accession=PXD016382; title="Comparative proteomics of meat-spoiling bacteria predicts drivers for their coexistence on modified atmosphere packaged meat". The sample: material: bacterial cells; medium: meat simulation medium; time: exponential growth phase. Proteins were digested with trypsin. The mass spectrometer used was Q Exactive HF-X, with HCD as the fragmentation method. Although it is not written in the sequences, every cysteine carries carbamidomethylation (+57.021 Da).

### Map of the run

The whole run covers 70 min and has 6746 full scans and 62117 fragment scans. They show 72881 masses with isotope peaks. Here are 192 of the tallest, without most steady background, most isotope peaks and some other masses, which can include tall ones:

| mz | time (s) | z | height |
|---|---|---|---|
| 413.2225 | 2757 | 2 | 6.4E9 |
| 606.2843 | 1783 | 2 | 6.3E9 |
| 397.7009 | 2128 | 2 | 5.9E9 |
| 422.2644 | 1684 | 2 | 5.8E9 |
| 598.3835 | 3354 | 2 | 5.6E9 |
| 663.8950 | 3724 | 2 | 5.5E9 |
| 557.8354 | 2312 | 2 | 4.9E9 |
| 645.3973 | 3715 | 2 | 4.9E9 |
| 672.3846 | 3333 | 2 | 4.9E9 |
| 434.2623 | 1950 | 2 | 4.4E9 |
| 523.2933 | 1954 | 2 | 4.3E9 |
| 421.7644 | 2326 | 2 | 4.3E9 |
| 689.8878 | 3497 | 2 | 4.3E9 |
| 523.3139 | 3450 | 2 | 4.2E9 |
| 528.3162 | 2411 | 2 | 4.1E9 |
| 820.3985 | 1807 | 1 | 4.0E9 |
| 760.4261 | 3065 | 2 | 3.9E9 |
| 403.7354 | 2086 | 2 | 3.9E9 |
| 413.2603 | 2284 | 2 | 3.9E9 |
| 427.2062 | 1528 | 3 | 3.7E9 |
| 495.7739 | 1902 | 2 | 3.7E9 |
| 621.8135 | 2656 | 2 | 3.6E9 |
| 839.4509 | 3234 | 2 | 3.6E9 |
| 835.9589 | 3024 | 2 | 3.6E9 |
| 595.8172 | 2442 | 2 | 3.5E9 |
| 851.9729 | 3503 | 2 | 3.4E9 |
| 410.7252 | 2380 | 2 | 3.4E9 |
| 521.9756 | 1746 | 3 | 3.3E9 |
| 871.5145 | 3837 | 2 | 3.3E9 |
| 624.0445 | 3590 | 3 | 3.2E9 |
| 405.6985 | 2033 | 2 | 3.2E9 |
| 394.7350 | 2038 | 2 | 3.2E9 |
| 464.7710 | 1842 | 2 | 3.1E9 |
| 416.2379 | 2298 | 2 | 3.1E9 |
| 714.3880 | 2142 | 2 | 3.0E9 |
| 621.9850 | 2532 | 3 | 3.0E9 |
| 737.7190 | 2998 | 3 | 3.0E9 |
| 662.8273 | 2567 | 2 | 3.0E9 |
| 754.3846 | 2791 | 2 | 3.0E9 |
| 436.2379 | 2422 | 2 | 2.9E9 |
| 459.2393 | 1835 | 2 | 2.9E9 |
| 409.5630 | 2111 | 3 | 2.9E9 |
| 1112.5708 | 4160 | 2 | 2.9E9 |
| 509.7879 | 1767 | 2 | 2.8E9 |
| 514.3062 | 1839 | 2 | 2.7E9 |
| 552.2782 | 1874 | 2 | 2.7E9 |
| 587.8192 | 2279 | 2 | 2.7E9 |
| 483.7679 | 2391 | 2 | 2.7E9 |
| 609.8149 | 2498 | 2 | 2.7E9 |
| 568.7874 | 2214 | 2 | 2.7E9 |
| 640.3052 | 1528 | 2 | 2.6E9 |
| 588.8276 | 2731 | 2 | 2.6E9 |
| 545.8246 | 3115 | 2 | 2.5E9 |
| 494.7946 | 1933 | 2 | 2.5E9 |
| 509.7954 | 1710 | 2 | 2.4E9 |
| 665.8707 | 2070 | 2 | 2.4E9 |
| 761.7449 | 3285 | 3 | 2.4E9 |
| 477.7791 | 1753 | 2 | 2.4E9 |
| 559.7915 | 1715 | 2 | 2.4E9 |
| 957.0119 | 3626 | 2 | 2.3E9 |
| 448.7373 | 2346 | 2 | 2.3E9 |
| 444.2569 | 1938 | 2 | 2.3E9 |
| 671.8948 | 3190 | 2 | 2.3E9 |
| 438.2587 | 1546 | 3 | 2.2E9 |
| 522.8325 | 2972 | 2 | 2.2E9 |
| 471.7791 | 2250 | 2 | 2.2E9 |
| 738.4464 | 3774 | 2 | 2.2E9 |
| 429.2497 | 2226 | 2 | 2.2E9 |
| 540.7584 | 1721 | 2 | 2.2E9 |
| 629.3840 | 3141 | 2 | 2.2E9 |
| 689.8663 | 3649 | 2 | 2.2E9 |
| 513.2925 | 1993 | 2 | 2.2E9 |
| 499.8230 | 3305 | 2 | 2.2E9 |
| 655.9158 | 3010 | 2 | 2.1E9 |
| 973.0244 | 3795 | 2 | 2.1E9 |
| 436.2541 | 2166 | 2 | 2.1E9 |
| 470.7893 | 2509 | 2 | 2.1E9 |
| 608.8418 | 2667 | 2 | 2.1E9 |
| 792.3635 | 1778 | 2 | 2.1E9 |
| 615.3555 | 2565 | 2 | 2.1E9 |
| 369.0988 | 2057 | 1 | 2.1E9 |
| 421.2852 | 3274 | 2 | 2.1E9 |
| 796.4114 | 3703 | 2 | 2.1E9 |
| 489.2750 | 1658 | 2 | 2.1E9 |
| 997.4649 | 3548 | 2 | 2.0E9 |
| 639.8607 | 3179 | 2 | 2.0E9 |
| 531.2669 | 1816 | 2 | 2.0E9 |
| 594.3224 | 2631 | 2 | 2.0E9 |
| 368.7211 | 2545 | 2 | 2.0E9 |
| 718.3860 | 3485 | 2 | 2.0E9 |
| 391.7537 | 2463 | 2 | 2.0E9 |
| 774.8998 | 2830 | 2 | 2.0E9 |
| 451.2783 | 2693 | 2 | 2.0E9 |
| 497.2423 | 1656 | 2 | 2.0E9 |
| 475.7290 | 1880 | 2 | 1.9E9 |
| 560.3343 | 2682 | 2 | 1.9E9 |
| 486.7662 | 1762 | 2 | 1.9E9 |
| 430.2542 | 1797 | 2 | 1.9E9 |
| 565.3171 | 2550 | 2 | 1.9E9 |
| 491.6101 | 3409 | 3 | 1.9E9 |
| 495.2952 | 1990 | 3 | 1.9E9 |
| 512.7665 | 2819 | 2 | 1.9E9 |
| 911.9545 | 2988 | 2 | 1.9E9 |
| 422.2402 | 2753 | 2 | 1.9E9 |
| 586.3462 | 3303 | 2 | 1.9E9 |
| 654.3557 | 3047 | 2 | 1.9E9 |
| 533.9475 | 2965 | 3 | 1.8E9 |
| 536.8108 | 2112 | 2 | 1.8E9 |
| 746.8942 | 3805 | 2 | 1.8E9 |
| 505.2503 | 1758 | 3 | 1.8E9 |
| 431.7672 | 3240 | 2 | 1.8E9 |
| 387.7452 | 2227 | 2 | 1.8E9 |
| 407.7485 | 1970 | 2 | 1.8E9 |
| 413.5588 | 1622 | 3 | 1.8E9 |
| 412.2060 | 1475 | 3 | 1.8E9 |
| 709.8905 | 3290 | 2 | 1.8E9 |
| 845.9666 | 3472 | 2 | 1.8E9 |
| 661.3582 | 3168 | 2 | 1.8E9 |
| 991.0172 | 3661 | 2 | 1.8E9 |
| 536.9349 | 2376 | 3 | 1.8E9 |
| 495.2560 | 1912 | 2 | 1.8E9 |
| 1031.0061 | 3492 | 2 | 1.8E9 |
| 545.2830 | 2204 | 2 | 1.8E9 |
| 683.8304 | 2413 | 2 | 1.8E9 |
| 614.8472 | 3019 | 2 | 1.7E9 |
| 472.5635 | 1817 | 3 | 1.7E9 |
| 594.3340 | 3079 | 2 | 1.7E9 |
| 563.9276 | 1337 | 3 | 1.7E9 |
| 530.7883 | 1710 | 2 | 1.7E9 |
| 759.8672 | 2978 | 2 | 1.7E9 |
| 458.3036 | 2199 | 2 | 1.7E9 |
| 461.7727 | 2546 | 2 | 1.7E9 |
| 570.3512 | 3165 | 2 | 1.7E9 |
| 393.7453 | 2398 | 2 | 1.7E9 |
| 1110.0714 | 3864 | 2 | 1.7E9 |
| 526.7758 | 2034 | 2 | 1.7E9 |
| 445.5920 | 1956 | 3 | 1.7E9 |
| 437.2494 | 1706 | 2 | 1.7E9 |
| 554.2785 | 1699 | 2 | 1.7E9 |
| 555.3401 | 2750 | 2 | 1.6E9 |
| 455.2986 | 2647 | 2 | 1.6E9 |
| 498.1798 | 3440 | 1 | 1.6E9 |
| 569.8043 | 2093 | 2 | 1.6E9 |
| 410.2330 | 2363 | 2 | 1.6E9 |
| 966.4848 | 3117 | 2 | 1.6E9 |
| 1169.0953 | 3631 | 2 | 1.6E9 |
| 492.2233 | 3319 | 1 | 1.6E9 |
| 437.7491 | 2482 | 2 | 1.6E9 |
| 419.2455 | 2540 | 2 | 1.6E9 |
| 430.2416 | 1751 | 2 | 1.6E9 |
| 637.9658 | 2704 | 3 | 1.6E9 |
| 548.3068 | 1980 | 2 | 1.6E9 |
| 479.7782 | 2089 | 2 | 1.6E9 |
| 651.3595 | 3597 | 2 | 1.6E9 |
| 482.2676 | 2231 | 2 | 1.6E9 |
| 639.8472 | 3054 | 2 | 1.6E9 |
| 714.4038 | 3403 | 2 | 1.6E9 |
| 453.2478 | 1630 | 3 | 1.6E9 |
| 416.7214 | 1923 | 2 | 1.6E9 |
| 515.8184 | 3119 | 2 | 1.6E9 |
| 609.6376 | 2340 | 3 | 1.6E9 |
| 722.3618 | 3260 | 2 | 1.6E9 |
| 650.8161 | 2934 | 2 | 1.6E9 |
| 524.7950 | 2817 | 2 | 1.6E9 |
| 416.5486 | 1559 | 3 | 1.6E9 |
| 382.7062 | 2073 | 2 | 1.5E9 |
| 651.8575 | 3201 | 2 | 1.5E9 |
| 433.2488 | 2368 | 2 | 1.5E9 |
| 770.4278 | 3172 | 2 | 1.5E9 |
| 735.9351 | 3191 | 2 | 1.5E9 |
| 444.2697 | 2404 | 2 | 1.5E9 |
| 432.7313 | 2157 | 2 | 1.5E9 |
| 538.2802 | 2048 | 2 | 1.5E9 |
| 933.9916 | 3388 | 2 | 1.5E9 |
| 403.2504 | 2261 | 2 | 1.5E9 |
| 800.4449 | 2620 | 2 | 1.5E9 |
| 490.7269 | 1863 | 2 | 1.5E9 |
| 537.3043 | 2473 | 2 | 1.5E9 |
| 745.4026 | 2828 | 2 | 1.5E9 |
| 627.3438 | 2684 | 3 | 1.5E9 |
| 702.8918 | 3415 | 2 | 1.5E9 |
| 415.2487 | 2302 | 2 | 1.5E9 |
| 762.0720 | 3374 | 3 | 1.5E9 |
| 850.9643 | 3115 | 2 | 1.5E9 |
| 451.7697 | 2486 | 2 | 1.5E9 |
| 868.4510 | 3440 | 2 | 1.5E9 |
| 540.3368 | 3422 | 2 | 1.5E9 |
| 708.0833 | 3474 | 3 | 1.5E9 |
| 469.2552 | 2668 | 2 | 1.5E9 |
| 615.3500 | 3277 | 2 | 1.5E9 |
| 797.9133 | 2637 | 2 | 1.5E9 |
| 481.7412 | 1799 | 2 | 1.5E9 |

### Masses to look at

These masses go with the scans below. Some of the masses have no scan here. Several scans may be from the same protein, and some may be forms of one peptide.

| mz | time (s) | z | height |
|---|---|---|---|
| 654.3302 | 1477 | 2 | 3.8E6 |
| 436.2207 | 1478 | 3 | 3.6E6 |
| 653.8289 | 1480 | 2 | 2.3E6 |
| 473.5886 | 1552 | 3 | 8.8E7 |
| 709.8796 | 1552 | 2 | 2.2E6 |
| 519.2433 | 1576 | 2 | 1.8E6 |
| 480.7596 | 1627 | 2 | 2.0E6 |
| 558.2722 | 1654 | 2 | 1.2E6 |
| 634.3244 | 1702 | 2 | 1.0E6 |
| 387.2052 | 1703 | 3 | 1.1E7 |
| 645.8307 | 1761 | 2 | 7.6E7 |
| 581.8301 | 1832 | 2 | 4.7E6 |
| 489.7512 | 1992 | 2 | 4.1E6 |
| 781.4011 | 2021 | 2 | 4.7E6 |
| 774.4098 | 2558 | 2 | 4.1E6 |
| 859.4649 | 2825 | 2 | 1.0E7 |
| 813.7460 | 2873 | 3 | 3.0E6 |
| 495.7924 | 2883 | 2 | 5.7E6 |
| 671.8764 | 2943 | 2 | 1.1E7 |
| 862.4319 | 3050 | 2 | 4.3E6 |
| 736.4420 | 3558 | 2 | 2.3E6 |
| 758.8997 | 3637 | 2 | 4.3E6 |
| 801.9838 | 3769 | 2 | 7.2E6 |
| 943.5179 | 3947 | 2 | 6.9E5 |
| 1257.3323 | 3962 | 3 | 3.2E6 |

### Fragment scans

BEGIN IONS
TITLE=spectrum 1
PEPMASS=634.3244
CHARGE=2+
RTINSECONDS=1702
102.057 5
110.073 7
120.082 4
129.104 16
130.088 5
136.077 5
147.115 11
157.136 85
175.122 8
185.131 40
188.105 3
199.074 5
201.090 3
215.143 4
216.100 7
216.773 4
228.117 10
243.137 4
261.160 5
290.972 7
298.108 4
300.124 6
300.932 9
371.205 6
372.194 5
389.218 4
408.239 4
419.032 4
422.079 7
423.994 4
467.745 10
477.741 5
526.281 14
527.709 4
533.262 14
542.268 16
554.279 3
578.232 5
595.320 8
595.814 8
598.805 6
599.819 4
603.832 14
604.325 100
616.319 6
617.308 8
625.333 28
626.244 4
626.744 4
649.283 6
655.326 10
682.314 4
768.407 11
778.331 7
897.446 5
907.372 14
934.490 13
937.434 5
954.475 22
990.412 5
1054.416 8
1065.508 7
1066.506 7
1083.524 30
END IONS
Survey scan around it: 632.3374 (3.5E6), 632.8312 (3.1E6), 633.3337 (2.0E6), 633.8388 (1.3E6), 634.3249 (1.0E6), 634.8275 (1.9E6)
Explained peaks:
a2 157.136
b2 185.131
y9 1083.524
prec-H2O++ 625.333
y8 954.475
y9++ 542.268
y1-H2O 129.104
y9-H2O++ 533.262
y4 526.281
y1 147.115
y6 768.407
y5 655.326
b6-H2O 595.320
H immonium 110.073
y9-NH3 1066.506
y9-H2O 1065.508
y10++ 598.805
y3-H2O 371.205
E immonium 102.057
y1-NH3 130.088
y2 261.160
y8-NH3 937.434
y8++ 477.741
y7 897.446
y3-NH3 372.194
int(IE-CO) 215.143
y3 389.218
int(IE) 243.137
Candidate sequences:
- AIEGELEHQNK [very strong]

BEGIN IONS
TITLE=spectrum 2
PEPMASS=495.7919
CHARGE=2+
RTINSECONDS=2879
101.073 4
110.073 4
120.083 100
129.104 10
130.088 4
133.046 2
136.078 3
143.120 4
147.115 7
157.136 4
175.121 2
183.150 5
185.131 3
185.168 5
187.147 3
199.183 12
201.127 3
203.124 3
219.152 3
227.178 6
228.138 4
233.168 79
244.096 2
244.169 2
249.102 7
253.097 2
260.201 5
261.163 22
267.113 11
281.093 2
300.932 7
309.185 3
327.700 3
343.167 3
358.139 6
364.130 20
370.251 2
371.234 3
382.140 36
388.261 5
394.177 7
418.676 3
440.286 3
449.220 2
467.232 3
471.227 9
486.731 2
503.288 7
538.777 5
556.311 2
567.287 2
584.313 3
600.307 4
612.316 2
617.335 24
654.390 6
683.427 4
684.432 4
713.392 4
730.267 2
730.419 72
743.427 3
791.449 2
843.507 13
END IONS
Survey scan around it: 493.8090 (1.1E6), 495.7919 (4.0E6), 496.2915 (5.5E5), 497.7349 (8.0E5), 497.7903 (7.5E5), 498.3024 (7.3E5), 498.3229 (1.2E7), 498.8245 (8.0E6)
Explained peaks:
F immonium 120.083
a2 233.168
y6 730.419
y5 617.335
b2 261.163
y7 843.507
int(LL-CO) 199.183
y1-H2O 129.104
int(LNDQ) 471.227
y1 147.115
y4 503.288
int(LL) 227.178
int(NDQ) 358.139
y2 260.201
y3 388.261
int(LN) 228.138
y1-NH3 130.088
Q immonium 101.073
y5-NH3 600.307
y6-NH3 713.392
y3-NH3 371.234
int(LND) 343.167
int(DQ) 244.096
y3-H2O 370.251
Candidate sequences:
- FLLNDQLK [very strong]

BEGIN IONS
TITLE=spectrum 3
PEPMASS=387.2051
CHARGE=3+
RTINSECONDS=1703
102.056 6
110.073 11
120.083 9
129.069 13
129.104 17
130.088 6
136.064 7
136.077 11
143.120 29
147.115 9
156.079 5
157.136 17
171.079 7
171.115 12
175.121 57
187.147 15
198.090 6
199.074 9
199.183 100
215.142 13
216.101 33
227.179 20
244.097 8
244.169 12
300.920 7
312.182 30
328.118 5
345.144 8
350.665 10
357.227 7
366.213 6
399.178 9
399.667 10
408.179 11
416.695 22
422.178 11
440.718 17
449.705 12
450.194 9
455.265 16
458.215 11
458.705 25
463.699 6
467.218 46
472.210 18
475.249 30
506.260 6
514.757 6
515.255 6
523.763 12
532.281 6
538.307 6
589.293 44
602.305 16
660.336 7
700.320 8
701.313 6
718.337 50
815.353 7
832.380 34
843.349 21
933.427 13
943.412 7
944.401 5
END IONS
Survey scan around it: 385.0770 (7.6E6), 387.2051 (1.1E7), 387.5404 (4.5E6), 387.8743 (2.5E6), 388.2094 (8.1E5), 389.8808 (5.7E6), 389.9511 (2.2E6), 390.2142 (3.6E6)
Explained peaks:
a2 199.183
y1 175.121
y5 718.337
y7++ 467.218
y4 589.293
y6 832.380
int(TN) 216.101
y3 475.249
y2 312.182
y7-NH3++ 458.705
y6++ 416.695
b2 227.179
int(LT-CO) 187.147
int(LT) 215.142
y7 933.427
y8++ 523.763
y6-NH3++ 408.179
H immonium 110.073
y3-NH3 458.215
Y immonium 136.077
y5-H2O++ 350.665
int(NE) 244.097
int(TNE) 345.144
y5-H2O 700.320
y6-NH3 815.353
y8-NH3++ 515.255
E immonium 102.056
y5-NH3 701.313
y8-H2O++ 514.757
int(TN-H2O) 198.090
Candidate sequences:
- LLTNENYHR [very strong]

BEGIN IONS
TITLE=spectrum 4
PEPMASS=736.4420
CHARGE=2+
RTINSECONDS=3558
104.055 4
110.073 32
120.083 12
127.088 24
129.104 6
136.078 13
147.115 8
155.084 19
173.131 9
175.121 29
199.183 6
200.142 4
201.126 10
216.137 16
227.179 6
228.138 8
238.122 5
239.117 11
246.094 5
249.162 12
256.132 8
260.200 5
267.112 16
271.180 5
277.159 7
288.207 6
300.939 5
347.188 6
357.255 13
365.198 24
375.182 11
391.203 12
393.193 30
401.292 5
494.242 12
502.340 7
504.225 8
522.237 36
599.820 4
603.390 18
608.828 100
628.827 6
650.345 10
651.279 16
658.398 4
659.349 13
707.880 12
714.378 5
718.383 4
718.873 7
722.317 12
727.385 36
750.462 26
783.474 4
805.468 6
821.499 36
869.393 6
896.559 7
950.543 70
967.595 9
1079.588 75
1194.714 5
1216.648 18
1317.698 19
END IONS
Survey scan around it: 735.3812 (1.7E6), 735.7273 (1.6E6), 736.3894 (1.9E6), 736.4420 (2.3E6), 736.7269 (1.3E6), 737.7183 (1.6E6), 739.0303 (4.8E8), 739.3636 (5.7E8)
Explained peaks:
Y immonium 136.078
y3 357.255
a2 249.162
b3 391.203
y9 967.595
y1 147.115
y8 896.559
b2 277.159
y1-H2O 129.104
y2 260.200
y7 783.474
Candidate sequences:
- YLNLAIDTPIPLK isolated at M+1 [strong]

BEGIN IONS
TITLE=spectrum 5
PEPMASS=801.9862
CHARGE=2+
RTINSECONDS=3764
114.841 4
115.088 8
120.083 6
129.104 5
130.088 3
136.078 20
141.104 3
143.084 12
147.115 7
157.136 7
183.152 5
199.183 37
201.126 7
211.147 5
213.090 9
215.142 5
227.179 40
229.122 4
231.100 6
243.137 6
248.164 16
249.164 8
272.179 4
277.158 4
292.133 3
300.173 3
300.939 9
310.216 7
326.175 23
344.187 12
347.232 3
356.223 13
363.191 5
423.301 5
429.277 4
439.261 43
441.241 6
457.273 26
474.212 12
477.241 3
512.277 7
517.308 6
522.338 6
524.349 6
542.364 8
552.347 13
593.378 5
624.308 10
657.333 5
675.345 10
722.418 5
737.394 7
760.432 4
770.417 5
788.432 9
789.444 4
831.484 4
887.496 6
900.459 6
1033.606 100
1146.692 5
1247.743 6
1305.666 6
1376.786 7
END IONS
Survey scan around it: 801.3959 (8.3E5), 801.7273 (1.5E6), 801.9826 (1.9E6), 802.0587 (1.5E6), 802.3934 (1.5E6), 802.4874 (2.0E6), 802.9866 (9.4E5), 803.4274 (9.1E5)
Explained peaks:
y9 1033.606
b4-H2O 439.261
b2 227.179
a2 199.183
b4 457.273
int(LET-H2O) 326.175
Y immonium 136.078
b5-H2O 552.347
b3 356.223
int(LET) 344.187
int(PTIEAY) 675.345
int(ET-H2O) 213.090
int(YL-CO) 249.164
int(PTIEA) 512.277
y1 147.115
y12 1376.786
y9++ 517.308
int(ET) 231.100
y11 1247.743
int(LE) 243.137
int(ETIP) 441.241
y4 522.338
y10 1146.692
int(IP-CO) 183.152
int(IP) 211.147
y5 593.378
int(TI) 215.142
y6 722.418
y1-H2O 129.104
int(YL) 277.158
a4 429.277
int(IEAY) 477.241
y1-NH3 130.088
Candidate sequences:
- LLETIPTIEAYLVK [very strong]

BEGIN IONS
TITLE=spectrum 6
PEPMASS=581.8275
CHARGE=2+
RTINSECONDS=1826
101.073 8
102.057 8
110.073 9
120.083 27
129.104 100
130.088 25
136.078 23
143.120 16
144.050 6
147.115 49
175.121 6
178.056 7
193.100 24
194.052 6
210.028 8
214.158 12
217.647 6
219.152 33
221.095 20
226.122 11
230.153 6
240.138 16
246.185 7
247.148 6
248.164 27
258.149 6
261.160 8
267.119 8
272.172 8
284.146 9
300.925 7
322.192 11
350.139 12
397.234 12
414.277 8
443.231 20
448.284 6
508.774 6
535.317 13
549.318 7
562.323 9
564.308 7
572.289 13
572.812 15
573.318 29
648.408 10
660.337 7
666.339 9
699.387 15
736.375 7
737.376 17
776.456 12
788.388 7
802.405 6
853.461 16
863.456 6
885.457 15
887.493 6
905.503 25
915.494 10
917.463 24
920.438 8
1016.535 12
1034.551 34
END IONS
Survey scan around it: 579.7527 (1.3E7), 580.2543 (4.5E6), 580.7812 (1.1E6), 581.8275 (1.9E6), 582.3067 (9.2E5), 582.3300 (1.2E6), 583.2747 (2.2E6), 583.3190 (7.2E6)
Explained peaks:
y1-H2O 129.104
y1 147.115
y9 1034.551
prec-NH3++ 573.318
y2 248.164
y8 905.503
y1-NH3 130.088
b2-H2O 240.138
y5 535.317
b9 1016.535
y7 776.456
b8 915.494
y6 648.408
Q immonium 101.073
E immonium 102.057
y8-H2O 887.493
a2 230.153
b7 802.405
y4 448.284
b9++ 508.774
b2 258.149
Candidate sequences:
- KEEQLSSLTK [very strong]

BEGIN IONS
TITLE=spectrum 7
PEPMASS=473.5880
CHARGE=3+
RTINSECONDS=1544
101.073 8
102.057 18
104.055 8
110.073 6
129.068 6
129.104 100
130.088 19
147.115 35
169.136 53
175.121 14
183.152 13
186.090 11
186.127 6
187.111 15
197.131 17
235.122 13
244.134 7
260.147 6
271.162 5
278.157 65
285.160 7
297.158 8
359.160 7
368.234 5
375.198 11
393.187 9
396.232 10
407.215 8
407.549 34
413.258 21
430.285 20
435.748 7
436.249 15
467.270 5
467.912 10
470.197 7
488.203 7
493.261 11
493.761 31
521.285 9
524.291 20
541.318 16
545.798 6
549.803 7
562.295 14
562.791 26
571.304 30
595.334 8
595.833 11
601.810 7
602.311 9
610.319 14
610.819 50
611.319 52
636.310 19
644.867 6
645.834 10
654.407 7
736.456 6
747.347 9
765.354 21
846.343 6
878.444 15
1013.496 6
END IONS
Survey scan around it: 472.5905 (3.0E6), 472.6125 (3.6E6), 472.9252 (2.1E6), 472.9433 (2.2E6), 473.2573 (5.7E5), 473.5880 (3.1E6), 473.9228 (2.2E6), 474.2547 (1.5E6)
Explained peaks:
y1-H2O 129.104
y2 278.157
y1 147.115
b10++ 571.304
b10-NH3++ 562.791
y6 765.354
b4 413.258
b5-NH3 524.291
y5 636.310
y1-NH3 130.088
E immonium 102.057
b5 541.318
y7 878.444
y10++ 610.319
b10-H2O++ 562.295
y11++ 645.834
prec-NH3+++ 467.912
b4-NH3 396.232
y4 521.285
y3 393.187
y6-H2O 747.347
Q immonium 101.073
b3-NH3 297.158
M immonium 104.055
b6 654.407
int(DKD) 359.160
int(ANV) 285.160
int(EDKD) 488.203
y2-H2O 260.147
b5++ 271.162
Candidate sequences:
- KANVQIEDKDMK [very strong]

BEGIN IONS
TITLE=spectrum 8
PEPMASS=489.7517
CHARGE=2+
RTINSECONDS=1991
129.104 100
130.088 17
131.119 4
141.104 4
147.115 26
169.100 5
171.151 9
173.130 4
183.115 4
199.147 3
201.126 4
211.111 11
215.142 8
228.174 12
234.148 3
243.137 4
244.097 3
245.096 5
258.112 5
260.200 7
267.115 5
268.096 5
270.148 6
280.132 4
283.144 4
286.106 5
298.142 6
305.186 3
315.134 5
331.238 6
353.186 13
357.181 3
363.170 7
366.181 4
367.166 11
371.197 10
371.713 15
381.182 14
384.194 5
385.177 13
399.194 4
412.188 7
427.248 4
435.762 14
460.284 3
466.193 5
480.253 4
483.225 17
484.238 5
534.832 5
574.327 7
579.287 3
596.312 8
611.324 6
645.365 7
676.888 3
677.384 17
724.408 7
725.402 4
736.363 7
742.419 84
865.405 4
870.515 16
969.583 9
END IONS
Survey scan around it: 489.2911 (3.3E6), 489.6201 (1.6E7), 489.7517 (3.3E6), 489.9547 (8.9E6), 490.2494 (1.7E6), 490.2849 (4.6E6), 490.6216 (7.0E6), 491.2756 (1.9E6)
Explained peaks:
y1 147.115
y1-NH3 130.088
a2 215.142
y6 736.363
b2 243.137
y7 865.405
Candidate sequences:
- LEEMTVEK [strong]

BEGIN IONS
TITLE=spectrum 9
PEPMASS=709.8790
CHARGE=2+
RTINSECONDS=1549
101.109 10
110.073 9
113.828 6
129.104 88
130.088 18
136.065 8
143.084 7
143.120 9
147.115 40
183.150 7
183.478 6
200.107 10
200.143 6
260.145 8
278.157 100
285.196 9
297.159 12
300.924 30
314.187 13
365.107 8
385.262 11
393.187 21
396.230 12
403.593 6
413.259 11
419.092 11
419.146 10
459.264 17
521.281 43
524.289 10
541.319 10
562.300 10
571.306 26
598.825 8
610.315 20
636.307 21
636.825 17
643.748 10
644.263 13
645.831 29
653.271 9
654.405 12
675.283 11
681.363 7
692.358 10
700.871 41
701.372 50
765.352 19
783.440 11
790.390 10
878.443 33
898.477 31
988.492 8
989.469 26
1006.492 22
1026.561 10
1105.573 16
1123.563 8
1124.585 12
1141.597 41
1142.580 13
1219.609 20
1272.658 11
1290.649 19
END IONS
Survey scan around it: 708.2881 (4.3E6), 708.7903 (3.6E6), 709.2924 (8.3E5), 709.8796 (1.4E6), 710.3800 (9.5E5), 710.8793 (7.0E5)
The same neutral mass as scan 7, at another charge and at about the same time. Shared peaks include that scan's y2, y3, y4, y5, y6, y7, y10++ and y11++.
Explained peaks:
y2 278.157
y1-H2O 129.104
prec-NH3++ 701.372
y4 521.281
prec-H2O++ 700.871
b10 1141.597
y1 147.115
y7 878.443
b8 898.477
y11++ 645.831
b10++ 571.306
y8-NH3 989.469
y8 1006.492
y5 636.307
y3 393.187
y10++ 610.315
y10 1219.609
y6 765.352
y11 1290.649
y1-NH3 130.088
b11++ 636.825
y9 1105.573
b3 314.187
b10-NH3 1124.585
b4-NH3 396.230
b3-NH3 297.159
b6 654.405
b11 1272.658
a4 385.262
b7 783.440
b4 413.259
b9 1026.561
a1 101.109
b5-NH3 524.289
b10-H2O++ 562.300
b5 541.319
y8-H2O 988.492
y2-H2O 260.145
b2 200.143
Candidate sequences:
- KANVQIEDKDMK [very strong]

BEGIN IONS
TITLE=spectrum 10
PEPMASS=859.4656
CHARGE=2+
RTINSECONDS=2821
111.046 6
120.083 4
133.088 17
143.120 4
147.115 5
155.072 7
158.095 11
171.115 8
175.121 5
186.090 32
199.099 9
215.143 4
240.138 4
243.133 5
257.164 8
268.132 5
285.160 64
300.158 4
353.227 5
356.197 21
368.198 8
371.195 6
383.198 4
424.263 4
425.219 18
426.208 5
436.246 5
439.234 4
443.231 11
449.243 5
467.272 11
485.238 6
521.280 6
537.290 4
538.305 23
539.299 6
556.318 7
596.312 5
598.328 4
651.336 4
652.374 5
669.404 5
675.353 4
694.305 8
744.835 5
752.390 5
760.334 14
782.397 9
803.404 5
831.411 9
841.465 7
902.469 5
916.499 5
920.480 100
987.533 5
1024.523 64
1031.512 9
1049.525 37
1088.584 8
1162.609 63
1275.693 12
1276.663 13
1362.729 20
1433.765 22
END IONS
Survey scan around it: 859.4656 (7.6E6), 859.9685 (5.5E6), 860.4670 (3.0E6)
Explained peaks:
y9 920.480
b3 285.160
y11 1162.609
y10 1049.525
b2 186.090
b6-H2O 538.305
y14 1433.765
b4 356.197
y13 1362.729
b5-H2O 425.219
y12 1275.693
a2 158.095
b5 443.231
y10-H2O 1031.512
a3 257.164
int(AV) 171.115
b6 556.318
int(PATNT) 485.238
b3-NH3 268.132
b7-NH3 652.374
y9-H2O 902.469
y1 147.115
b7 669.404
y7 752.390
b5-NH3 426.208
y4 436.246
y6 651.336
y5 537.290
int(AV-CO) 143.120
Candidate sequences:
- NAVASILEPATNTTSTK [very strong]

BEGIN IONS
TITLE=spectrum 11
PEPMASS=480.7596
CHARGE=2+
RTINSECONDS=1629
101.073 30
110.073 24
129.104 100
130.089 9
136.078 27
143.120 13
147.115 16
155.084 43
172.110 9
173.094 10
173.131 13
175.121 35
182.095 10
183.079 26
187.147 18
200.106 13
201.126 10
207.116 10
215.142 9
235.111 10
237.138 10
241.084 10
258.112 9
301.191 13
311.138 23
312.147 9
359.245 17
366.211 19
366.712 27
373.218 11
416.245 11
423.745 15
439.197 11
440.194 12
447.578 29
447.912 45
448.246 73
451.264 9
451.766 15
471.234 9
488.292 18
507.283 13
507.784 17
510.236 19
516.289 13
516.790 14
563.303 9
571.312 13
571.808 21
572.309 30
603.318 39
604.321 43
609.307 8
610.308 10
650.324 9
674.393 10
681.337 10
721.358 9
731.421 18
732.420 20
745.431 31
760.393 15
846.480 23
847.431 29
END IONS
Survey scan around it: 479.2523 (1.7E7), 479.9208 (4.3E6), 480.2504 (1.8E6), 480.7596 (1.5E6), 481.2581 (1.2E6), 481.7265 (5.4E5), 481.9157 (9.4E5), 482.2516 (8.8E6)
Explained peaks:
y7 847.431
y1 147.115
y6 760.393
a2 173.131
b2 201.126
Candidate sequences:
- LSNEQLEK [strong]

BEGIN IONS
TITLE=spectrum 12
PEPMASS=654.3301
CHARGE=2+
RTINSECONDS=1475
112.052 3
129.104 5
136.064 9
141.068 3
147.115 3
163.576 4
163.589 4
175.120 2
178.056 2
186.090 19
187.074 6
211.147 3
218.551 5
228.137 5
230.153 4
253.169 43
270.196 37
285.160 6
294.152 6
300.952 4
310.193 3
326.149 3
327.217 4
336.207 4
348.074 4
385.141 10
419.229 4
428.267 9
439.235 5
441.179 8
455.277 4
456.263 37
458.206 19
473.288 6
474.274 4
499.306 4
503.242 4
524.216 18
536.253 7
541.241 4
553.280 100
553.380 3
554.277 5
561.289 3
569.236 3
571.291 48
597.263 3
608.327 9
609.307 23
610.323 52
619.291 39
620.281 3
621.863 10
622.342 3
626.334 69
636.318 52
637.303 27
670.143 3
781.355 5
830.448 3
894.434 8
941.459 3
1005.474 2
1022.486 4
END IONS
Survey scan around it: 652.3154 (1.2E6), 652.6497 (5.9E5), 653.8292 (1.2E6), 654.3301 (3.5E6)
Explained peaks:
y10-H2O++ 609.307
b2 186.090
y7 894.434
y2 294.152
b3 285.160
y1-H2O 129.104
y6 781.355
y8 1022.486
y2-CH4SO 230.153
y8-NH3++ 503.242
y9++ 561.289
y1 147.115
y8-NH3 1005.474
Candidate sequences:
- ANVQIEDKDM(+15.99)K isolated at M+1 [weak]

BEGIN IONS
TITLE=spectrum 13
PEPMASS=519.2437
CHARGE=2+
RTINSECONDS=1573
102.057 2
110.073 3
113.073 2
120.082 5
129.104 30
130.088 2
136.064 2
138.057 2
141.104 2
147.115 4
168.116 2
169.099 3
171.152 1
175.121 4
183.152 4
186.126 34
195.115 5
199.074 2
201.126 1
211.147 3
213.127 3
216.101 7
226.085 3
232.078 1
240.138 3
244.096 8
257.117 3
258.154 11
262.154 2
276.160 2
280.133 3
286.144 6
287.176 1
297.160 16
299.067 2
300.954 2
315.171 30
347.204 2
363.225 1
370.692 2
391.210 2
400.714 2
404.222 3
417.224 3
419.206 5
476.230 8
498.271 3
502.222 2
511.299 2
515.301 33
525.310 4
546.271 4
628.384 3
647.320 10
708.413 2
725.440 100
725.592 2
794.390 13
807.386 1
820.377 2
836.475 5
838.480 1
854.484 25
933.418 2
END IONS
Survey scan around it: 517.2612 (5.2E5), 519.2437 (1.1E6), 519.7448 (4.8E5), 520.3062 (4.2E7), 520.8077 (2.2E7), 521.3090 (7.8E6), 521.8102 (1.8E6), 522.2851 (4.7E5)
Explained peaks:
y6 794.390
y5 647.320
b2 244.096
a2 216.101
F immonium 120.082
y4 546.271
y1 175.121
y3 417.224
b2-H2O 226.085
E immonium 102.057
Candidate sequences:
- NEFTENQR [strong]

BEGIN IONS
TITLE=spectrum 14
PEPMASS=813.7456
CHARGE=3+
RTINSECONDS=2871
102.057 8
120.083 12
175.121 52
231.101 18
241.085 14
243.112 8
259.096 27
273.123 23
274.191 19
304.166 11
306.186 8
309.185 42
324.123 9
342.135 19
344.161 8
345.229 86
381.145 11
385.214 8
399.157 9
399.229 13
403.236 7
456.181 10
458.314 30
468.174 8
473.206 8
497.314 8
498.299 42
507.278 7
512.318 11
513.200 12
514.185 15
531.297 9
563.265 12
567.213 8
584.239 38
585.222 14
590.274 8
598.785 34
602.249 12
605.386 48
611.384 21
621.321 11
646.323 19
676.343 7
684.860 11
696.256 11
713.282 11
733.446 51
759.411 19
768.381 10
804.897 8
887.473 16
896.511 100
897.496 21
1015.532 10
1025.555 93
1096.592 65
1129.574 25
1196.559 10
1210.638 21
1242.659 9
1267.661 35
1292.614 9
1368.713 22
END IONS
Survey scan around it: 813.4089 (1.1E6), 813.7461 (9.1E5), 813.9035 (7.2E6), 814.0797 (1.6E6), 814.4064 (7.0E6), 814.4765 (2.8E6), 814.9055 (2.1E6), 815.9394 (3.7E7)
Explained peaks:
y1 175.121
b10++ 598.785
y9 1129.574
y5 646.323
y6 759.411
y7 887.473
b9++ 563.265
F immonium 120.083
y2 304.166
b5 621.321
y8 1015.532
b10 1196.559
y10 1242.659
y4 531.297
b11-NH3 1292.614
b10-NH3++ 590.274
E immonium 102.057
b4 507.278
y3 403.236
Candidate sequences:
- HQQLNFENNALNQQLDQVER isolated at M+1 [very strong]

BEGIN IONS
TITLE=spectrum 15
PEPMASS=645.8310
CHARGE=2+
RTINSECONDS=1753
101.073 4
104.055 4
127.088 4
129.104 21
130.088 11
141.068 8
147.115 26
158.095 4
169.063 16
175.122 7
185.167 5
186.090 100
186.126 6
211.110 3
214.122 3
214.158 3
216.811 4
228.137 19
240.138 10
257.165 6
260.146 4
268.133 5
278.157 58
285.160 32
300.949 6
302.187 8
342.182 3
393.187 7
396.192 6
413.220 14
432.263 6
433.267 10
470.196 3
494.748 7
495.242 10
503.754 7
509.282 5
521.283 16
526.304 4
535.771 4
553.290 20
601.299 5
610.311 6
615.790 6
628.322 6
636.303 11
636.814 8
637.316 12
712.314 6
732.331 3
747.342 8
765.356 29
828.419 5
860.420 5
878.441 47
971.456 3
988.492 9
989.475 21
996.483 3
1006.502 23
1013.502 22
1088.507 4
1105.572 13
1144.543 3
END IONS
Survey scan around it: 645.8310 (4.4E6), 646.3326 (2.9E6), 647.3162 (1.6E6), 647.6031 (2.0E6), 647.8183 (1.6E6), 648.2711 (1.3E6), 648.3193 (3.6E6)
Against scan 7, this peptide measures about 128.09 Da lighter. Recurring here: scan 7's y1, y2, y3, y4, y6, y7 and y10++. Moved by the same mass: that scan's b4 to 285.160 (b3 here), b5 to 413.220 (b4 here), b6 to 526.304 (b5 here).
Explained peaks:
b2 186.090
y2 278.157
y7 878.441
b3 285.160
y6 765.356
y1 147.115
y8 1006.502
b9 1013.502
y1-H2O 129.104
y8-NH3 989.475
y9++ 553.290
int(VQ) 228.137
y4 521.283
b2-NH3 169.063
b4 413.220
y9 1105.572
prec-NH3++ 637.316
y1-NH3 130.088
y8-NH3++ 495.242
y8-H2O 988.492
y6-H2O 747.342
y3 393.187
y8++ 503.754
y8-H2O++ 494.748
a3 257.165
b4-NH3 396.192
int(NV-CO) 186.126
y10++ 610.311
b3-NH3 268.133
b5-NH3 509.282
y2-H2O 260.146
M immonium 104.055
b5 526.304
Q immonium 101.073
a2 158.095
int(NV) 214.122
b9-NH3 996.483
b10 1144.543
int(NVQ) 342.182
Candidate sequences:
- ANVQIEDKDMK [very strong]

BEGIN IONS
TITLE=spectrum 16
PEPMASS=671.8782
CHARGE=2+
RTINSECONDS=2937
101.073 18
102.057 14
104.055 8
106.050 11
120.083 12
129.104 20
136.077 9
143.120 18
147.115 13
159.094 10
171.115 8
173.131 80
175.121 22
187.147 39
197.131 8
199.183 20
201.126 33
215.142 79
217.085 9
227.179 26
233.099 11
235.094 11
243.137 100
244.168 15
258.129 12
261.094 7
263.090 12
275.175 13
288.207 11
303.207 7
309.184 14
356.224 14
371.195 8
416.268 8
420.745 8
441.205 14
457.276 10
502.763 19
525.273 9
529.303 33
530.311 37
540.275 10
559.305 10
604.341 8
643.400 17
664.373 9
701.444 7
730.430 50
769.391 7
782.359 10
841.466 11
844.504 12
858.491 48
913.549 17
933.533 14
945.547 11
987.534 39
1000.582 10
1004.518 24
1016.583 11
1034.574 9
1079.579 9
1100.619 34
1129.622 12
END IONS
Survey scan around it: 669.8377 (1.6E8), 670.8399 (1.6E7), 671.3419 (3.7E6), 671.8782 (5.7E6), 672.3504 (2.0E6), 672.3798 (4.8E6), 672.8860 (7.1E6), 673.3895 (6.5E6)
Explained peaks:
b2 243.137
a2 215.142
y6 730.430
y7 858.491
y8 987.534
y4 530.311
y9 1100.619
y1 175.121
Q immonium 101.073
y5 643.400
E immonium 102.057
b3 356.224
y2 288.207
y7-NH3 841.466
y7-H2O++ 420.745
y3 416.268
int(LEQ) 371.195
Candidate sequences:
- LELEQSINQLR [very strong]

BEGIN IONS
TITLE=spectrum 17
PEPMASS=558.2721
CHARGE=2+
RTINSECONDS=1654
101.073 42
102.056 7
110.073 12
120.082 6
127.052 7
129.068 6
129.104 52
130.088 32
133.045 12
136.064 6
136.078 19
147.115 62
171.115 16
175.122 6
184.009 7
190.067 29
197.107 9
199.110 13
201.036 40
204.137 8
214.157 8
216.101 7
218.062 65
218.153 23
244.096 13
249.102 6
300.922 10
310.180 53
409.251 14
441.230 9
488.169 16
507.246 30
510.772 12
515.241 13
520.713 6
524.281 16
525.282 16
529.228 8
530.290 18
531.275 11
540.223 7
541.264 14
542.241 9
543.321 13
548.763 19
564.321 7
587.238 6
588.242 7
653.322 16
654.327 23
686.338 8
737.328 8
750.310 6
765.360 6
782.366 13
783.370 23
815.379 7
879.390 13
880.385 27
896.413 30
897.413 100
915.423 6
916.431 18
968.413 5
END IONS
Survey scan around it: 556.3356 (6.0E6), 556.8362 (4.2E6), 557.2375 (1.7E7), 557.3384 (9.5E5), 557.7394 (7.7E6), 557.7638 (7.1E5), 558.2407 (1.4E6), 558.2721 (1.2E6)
Explained peaks: -
Candidate sequences: unknown

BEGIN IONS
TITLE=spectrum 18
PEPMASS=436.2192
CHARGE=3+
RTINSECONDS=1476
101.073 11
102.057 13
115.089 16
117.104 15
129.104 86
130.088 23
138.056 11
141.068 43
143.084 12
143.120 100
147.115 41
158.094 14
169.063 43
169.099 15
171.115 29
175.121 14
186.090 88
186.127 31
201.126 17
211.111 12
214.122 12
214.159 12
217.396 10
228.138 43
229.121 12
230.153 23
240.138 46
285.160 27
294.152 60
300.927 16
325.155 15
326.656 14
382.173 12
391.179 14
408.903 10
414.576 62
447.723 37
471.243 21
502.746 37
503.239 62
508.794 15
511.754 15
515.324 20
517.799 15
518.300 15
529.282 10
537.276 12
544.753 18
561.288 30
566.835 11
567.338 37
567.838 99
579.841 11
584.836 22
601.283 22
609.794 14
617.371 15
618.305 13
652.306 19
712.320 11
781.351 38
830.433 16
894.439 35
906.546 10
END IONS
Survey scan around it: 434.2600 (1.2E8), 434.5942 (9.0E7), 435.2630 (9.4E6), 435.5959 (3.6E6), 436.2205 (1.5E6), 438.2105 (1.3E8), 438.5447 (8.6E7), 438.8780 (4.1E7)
Compared with scan 15, this peptide measures about 15.99 Da heavier. The peaks in common include scan 15's b2, b3 and y1. Moved by the same mass, divided by the ion's charge: that scan's y2 to 294.152, y4 to 537.276, y6 to 781.351, y7 to 894.439, y8++ to 511.754.
Explained peaks:
b2 186.090
y1-H2O 129.104
y8-NH3++ 503.239
y2 294.152
b2-NH3 169.063
y1 147.115
y6 781.351
y7++ 447.723
y8-H2O++ 502.746
y7 894.439
y9++ 561.288
b3 285.160
y1-NH3 130.088
y2-CH4SO 230.153
y5 652.306
y7-CH4SO 830.433
y8++ 511.754
y10-NH3++ 609.794
y5++ 326.656
y6++ 391.179
a2 158.094
E immonium 102.057
y10++ 618.305
y6-H2O++ 382.173
y4 537.276
Q immonium 101.073
Candidate sequences:
- ANVQIEDKDM(+15.99)K [strong]

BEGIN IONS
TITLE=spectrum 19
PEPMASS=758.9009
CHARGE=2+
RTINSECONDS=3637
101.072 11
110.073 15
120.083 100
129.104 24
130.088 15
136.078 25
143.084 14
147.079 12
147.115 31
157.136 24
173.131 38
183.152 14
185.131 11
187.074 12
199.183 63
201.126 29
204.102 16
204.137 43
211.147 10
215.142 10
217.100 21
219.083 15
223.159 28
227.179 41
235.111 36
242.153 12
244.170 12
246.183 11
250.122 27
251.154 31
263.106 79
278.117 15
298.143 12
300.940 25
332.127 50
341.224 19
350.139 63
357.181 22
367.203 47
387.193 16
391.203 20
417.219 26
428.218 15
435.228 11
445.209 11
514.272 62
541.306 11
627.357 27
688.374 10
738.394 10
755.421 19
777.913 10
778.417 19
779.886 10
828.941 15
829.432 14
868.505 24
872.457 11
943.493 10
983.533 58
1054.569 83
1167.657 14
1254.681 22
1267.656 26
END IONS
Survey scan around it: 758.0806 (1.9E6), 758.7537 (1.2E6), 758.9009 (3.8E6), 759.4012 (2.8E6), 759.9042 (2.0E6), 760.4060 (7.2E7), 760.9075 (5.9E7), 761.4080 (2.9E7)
Explained peaks:
F immonium 120.083
y9 1054.569
b2 263.106
b3 350.139
y4 514.272
y8 983.533
b3-H2O 332.127
y3 367.203
y2 204.137
int(SL-CO) 173.131
a2 235.111
y1 147.115
int(SL) 201.126
y5 627.357
Y immonium 136.078
y7 868.505
y1-H2O 129.104
int(LA-CO) 157.136
y11 1254.681
int(DLQ) 357.181
y6 755.421
int(DSLA) 387.193
int(ADLQ) 428.218
y1-NH3 130.088
y10 1167.657
int(AD) 187.074
int(LQ) 242.153
int(LA) 185.131
Q immonium 101.072
y6-NH3 738.394
Candidate sequences:
- FDSLADLQIFYGK [very strong]

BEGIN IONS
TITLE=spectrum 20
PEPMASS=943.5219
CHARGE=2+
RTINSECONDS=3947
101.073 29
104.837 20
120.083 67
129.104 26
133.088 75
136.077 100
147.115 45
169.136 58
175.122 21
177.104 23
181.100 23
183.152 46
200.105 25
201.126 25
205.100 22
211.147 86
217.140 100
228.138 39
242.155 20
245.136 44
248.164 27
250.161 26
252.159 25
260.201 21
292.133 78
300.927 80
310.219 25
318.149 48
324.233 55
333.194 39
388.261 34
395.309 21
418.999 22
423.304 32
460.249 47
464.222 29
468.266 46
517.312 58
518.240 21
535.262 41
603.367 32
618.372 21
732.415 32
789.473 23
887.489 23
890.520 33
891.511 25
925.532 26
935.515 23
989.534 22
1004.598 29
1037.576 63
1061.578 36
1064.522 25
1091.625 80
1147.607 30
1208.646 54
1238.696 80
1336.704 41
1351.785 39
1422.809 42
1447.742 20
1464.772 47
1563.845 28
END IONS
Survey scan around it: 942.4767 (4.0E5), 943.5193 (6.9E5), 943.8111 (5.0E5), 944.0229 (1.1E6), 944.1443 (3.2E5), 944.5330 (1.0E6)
Explained peaks:
Y immonium 136.077
y9 1091.625
y10 1238.696
F immonium 120.083
y4 517.312
b3-H2O 318.149
y1 147.115
y12 1422.809
b5 535.262
y11 1351.785
y3 388.261
y8 1004.598
b4 464.222
Q immonium 101.073
y1-H2O 129.104
Candidate sequences:
- ATYQALFSFNLLELQK [strong]
Likely interfering peptide: LPIVQQFTNDITAITGR/2 at m/z 944.03, with y1 175.122, b2 211.147, b3 324.233, y3 333.194, b4 423.304, y10 1061.578, y11 1208.646, y12 1336.704, y13 1464.772, y14 1563.845

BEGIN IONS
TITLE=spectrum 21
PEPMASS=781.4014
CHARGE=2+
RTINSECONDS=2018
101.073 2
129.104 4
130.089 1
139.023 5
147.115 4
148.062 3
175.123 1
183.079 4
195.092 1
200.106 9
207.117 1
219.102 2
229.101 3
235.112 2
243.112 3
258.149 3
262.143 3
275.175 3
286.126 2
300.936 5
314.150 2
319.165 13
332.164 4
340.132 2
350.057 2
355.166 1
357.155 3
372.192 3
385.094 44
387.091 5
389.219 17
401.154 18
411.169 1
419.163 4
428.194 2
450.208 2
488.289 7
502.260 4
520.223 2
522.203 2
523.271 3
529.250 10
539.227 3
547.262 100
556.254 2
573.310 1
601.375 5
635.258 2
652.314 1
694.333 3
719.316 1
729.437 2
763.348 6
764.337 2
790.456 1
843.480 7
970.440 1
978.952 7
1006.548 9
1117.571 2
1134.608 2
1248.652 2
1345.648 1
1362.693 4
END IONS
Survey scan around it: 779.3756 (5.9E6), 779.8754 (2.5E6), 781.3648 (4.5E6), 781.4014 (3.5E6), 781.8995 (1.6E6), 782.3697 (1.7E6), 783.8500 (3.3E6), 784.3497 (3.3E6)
Explained peaks:
y3 389.219
y8 1006.548
b2 200.106
y4 488.289
y7 843.480
y5 601.375
y1 147.115
y11 1362.693
y1-H2O 129.104
b2-NH3 183.079
y2-NH3 258.149
b5-NH3 539.227
y3-NH3 372.192
int(QNN) 357.155
y2 275.175
b3 314.150
y9 1134.608
b4 428.194
b5 556.254
int(NNQY) 520.223
y6 729.437
y10 1248.652
Q immonium 101.073
y9-NH3 1117.571
y1-NH3 130.089
b6 719.316
b4-NH3 411.169
Candidate sequences:
- AQNNQYNQLVNQK [very strong]

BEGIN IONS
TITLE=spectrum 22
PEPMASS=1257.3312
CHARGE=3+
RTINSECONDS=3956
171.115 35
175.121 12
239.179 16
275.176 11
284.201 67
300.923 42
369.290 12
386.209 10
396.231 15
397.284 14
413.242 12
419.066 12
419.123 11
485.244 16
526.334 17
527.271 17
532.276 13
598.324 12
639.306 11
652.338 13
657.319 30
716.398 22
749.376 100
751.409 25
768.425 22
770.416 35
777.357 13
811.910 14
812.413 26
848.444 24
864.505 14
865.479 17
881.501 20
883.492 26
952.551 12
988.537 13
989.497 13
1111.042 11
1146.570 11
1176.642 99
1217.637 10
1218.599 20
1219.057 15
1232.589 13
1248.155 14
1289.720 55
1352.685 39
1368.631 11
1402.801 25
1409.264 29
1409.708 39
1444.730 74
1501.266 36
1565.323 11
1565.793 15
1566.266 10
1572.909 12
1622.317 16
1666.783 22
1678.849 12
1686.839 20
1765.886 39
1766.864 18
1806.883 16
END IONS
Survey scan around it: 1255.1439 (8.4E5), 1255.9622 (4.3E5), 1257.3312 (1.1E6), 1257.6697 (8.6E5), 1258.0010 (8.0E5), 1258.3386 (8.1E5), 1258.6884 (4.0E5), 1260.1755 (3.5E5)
Explained peaks:
y24++ 1444.730
b3 284.201
b12-H2O 1289.720
y22++ 1352.685
y25++ 1501.266
b2 171.115
b7-NH3 751.409
y6 716.398
b7 768.425
y28++ 1686.839
b8 881.501
b5 526.334
y27++ 1622.317
b4 397.284
y16++ 989.497
y4 532.276
a4 369.290
b9 952.551
y26++ 1565.323
y2 275.176
y3-H2O 386.209
Candidate sequences:
- VALLENQIAINQELLETFRDEQELQDAIQEQK isolated at M+1 [strong]

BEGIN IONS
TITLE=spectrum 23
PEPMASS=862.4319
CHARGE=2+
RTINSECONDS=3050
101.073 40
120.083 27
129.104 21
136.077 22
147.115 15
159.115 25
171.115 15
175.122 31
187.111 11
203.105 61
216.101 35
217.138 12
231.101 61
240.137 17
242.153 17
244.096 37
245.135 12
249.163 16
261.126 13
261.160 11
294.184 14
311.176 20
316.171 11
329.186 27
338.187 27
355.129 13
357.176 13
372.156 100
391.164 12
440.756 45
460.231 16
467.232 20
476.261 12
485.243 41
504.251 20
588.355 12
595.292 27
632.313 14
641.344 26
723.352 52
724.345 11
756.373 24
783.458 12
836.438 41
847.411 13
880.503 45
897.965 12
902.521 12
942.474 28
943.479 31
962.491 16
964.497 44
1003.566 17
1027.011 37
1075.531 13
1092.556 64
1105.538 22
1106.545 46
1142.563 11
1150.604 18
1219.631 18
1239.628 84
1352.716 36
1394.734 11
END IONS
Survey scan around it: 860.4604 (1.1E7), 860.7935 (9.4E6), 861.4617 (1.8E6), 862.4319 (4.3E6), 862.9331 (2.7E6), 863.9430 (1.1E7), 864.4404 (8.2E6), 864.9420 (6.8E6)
Explained peaks:
b3 372.156
y9 1239.628
y8 1092.556
y5 723.352
y7 964.497
b4 485.243
y6 836.438
Q immonium 101.073
b2 244.096
y10 1352.716
a2 216.101
y1 175.122
y4 595.292
F immonium 120.083
y2 338.187
Y immonium 136.077
y3 467.232
int(QL) 242.153
b5 632.313
b3-NH3 355.129
y8-NH3 1075.531
Candidate sequences:
- NEQLFQQIQQEYR [very strong]

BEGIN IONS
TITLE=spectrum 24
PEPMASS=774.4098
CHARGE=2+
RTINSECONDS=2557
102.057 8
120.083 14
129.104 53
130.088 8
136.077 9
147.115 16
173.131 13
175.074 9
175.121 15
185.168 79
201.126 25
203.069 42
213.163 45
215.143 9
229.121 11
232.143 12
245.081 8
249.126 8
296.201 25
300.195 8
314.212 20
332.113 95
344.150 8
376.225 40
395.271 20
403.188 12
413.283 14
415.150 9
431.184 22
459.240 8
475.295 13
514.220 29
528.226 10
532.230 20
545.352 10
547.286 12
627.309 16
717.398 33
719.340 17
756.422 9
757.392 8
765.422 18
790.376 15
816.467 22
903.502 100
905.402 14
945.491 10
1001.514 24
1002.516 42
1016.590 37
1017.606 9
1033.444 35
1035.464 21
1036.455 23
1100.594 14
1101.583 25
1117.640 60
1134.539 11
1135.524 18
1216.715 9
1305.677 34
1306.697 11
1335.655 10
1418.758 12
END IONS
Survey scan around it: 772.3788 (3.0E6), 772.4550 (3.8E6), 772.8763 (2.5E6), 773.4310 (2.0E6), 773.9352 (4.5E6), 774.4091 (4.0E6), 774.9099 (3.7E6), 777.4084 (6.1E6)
Explained peaks:
y8 903.502
b3 332.113
y10 1117.640
y1-H2O 129.104
b2 203.069
y3 376.225
y9 1016.590
y6 717.398
b5-H2O 514.220
int(VTI-H2O) 296.201
int(VT) 201.126
y7 816.467
b4 431.184
b5 532.230
int(VTI) 314.212
y1 147.115
b6-H2O 627.309
y4 475.295
int(VT-CO) 173.131
a4 403.188
int(EV) 229.121
int(TI) 215.143
a2 175.074
y11 1216.715
E immonium 102.057
int(ISV) 300.195
int(DE) 245.081
int(DEV) 344.150
y1-NH3 130.088
Candidate sequences:
- SDEVTISVNQVTQK [very strong]

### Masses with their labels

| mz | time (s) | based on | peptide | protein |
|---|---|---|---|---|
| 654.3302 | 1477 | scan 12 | ANVQIEDKDM(+15.99)K isolated at M+1 (uncertain) | prsA, if the peptide is right |
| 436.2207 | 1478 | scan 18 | ANVQIEDKDM(+15.99)K | prsA |
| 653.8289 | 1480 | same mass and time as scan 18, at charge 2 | ANVQIEDKDM(+15.99)K | prsA |
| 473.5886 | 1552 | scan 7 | KANVQIEDKDMK | prsA |
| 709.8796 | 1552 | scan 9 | KANVQIEDKDMK | prsA |
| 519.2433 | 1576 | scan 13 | NEFTENQR | YhaN AAA domain-containing protein (A0A7Z8CYC6) |
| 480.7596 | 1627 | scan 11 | LSNEQLEK | YhaN AAA domain-containing protein (A0A7Z8CYC6) |
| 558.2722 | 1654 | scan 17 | unknown | - |
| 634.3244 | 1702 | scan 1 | AIEGELEHQNK | YhaN AAA domain-containing protein (A0A7Z8CYC6) |
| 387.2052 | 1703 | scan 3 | LLTNENYHR | YhaN AAA domain-containing protein (A0A7Z8CYC6) |
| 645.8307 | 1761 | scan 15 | ANVQIEDKDMK | prsA |
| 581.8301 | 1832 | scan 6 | KEEQLSSLTK | YhaN AAA domain-containing protein (A0A7Z8CYC6) |
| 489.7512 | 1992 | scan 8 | LEEMTVEK | YhaN AAA domain-containing protein (A0A7Z8CYC6) |
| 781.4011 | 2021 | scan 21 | AQNNQYNQLVNQK | YhaN AAA domain-containing protein (A0A7Z8CYC6) |
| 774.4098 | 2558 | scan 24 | SDEVTISVNQVTQK | YhaN AAA domain-containing protein (A0A7Z8CYC6) |
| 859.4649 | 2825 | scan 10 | NAVASILEPATNTTSTK | prsA |
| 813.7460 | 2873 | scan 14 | HQQLNFENNALNQQLDQVER isolated at M+1 | YhaN AAA domain-containing protein (A0A7Z8CYC6) |
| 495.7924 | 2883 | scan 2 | FLLNDQLK | YhaN AAA domain-containing protein (A0A7Z8CYC6) |
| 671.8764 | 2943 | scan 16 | LELEQSINQLR | YhaN AAA domain-containing protein (A0A7Z8CYC6) |
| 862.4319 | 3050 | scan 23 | NEQLFQQIQQEYR | YhaN AAA domain-containing protein (A0A7Z8CYC6) |
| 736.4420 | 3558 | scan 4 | YLNLAIDTPIPLK isolated at M+1 | YhaN AAA domain-containing protein (A0A7Z8CYC6) |
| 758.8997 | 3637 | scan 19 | FDSLADLQIFYGK | YhaN AAA domain-containing protein (A0A7Z8CYC6) |
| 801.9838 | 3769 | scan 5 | LLETIPTIEAYLVK | YhaN AAA domain-containing protein (A0A7Z8CYC6) |
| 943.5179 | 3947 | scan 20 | ATYQALFSFNLLELQK | YhaN AAA domain-containing protein (A0A7Z8CYC6) |
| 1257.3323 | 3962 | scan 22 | VALLENQIAINQELLETFRDEQELQDAIQEQK isolated at M+1 | YhaN AAA domain-containing protein (A0A7Z8CYC6) |

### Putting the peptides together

- Scans 1, 2, 3, 4, 5, 6, 8, 11, 13, 14, 16, 19, 20, 21, 22, 23 and 24: 17 peptides of YhaN AAA domain-containing protein (CKN69_08470, A0A7Z8CYC6). These scans cover residues 25-37, 126-141, 208-231, 297-306, 327-340, 348-381, 403-422, 531-552, 592-599, 642-652, 697-704, 710-741 and 830-838 of its 941 residues.
- Scans 7, 9, 10, 15 and 18: 3 peptides of Foldase protein PrsA (prsA, A0A2R7ZZ56). These scans cover residues 267-295 of its 295 residues. Scan 12 may belong here too.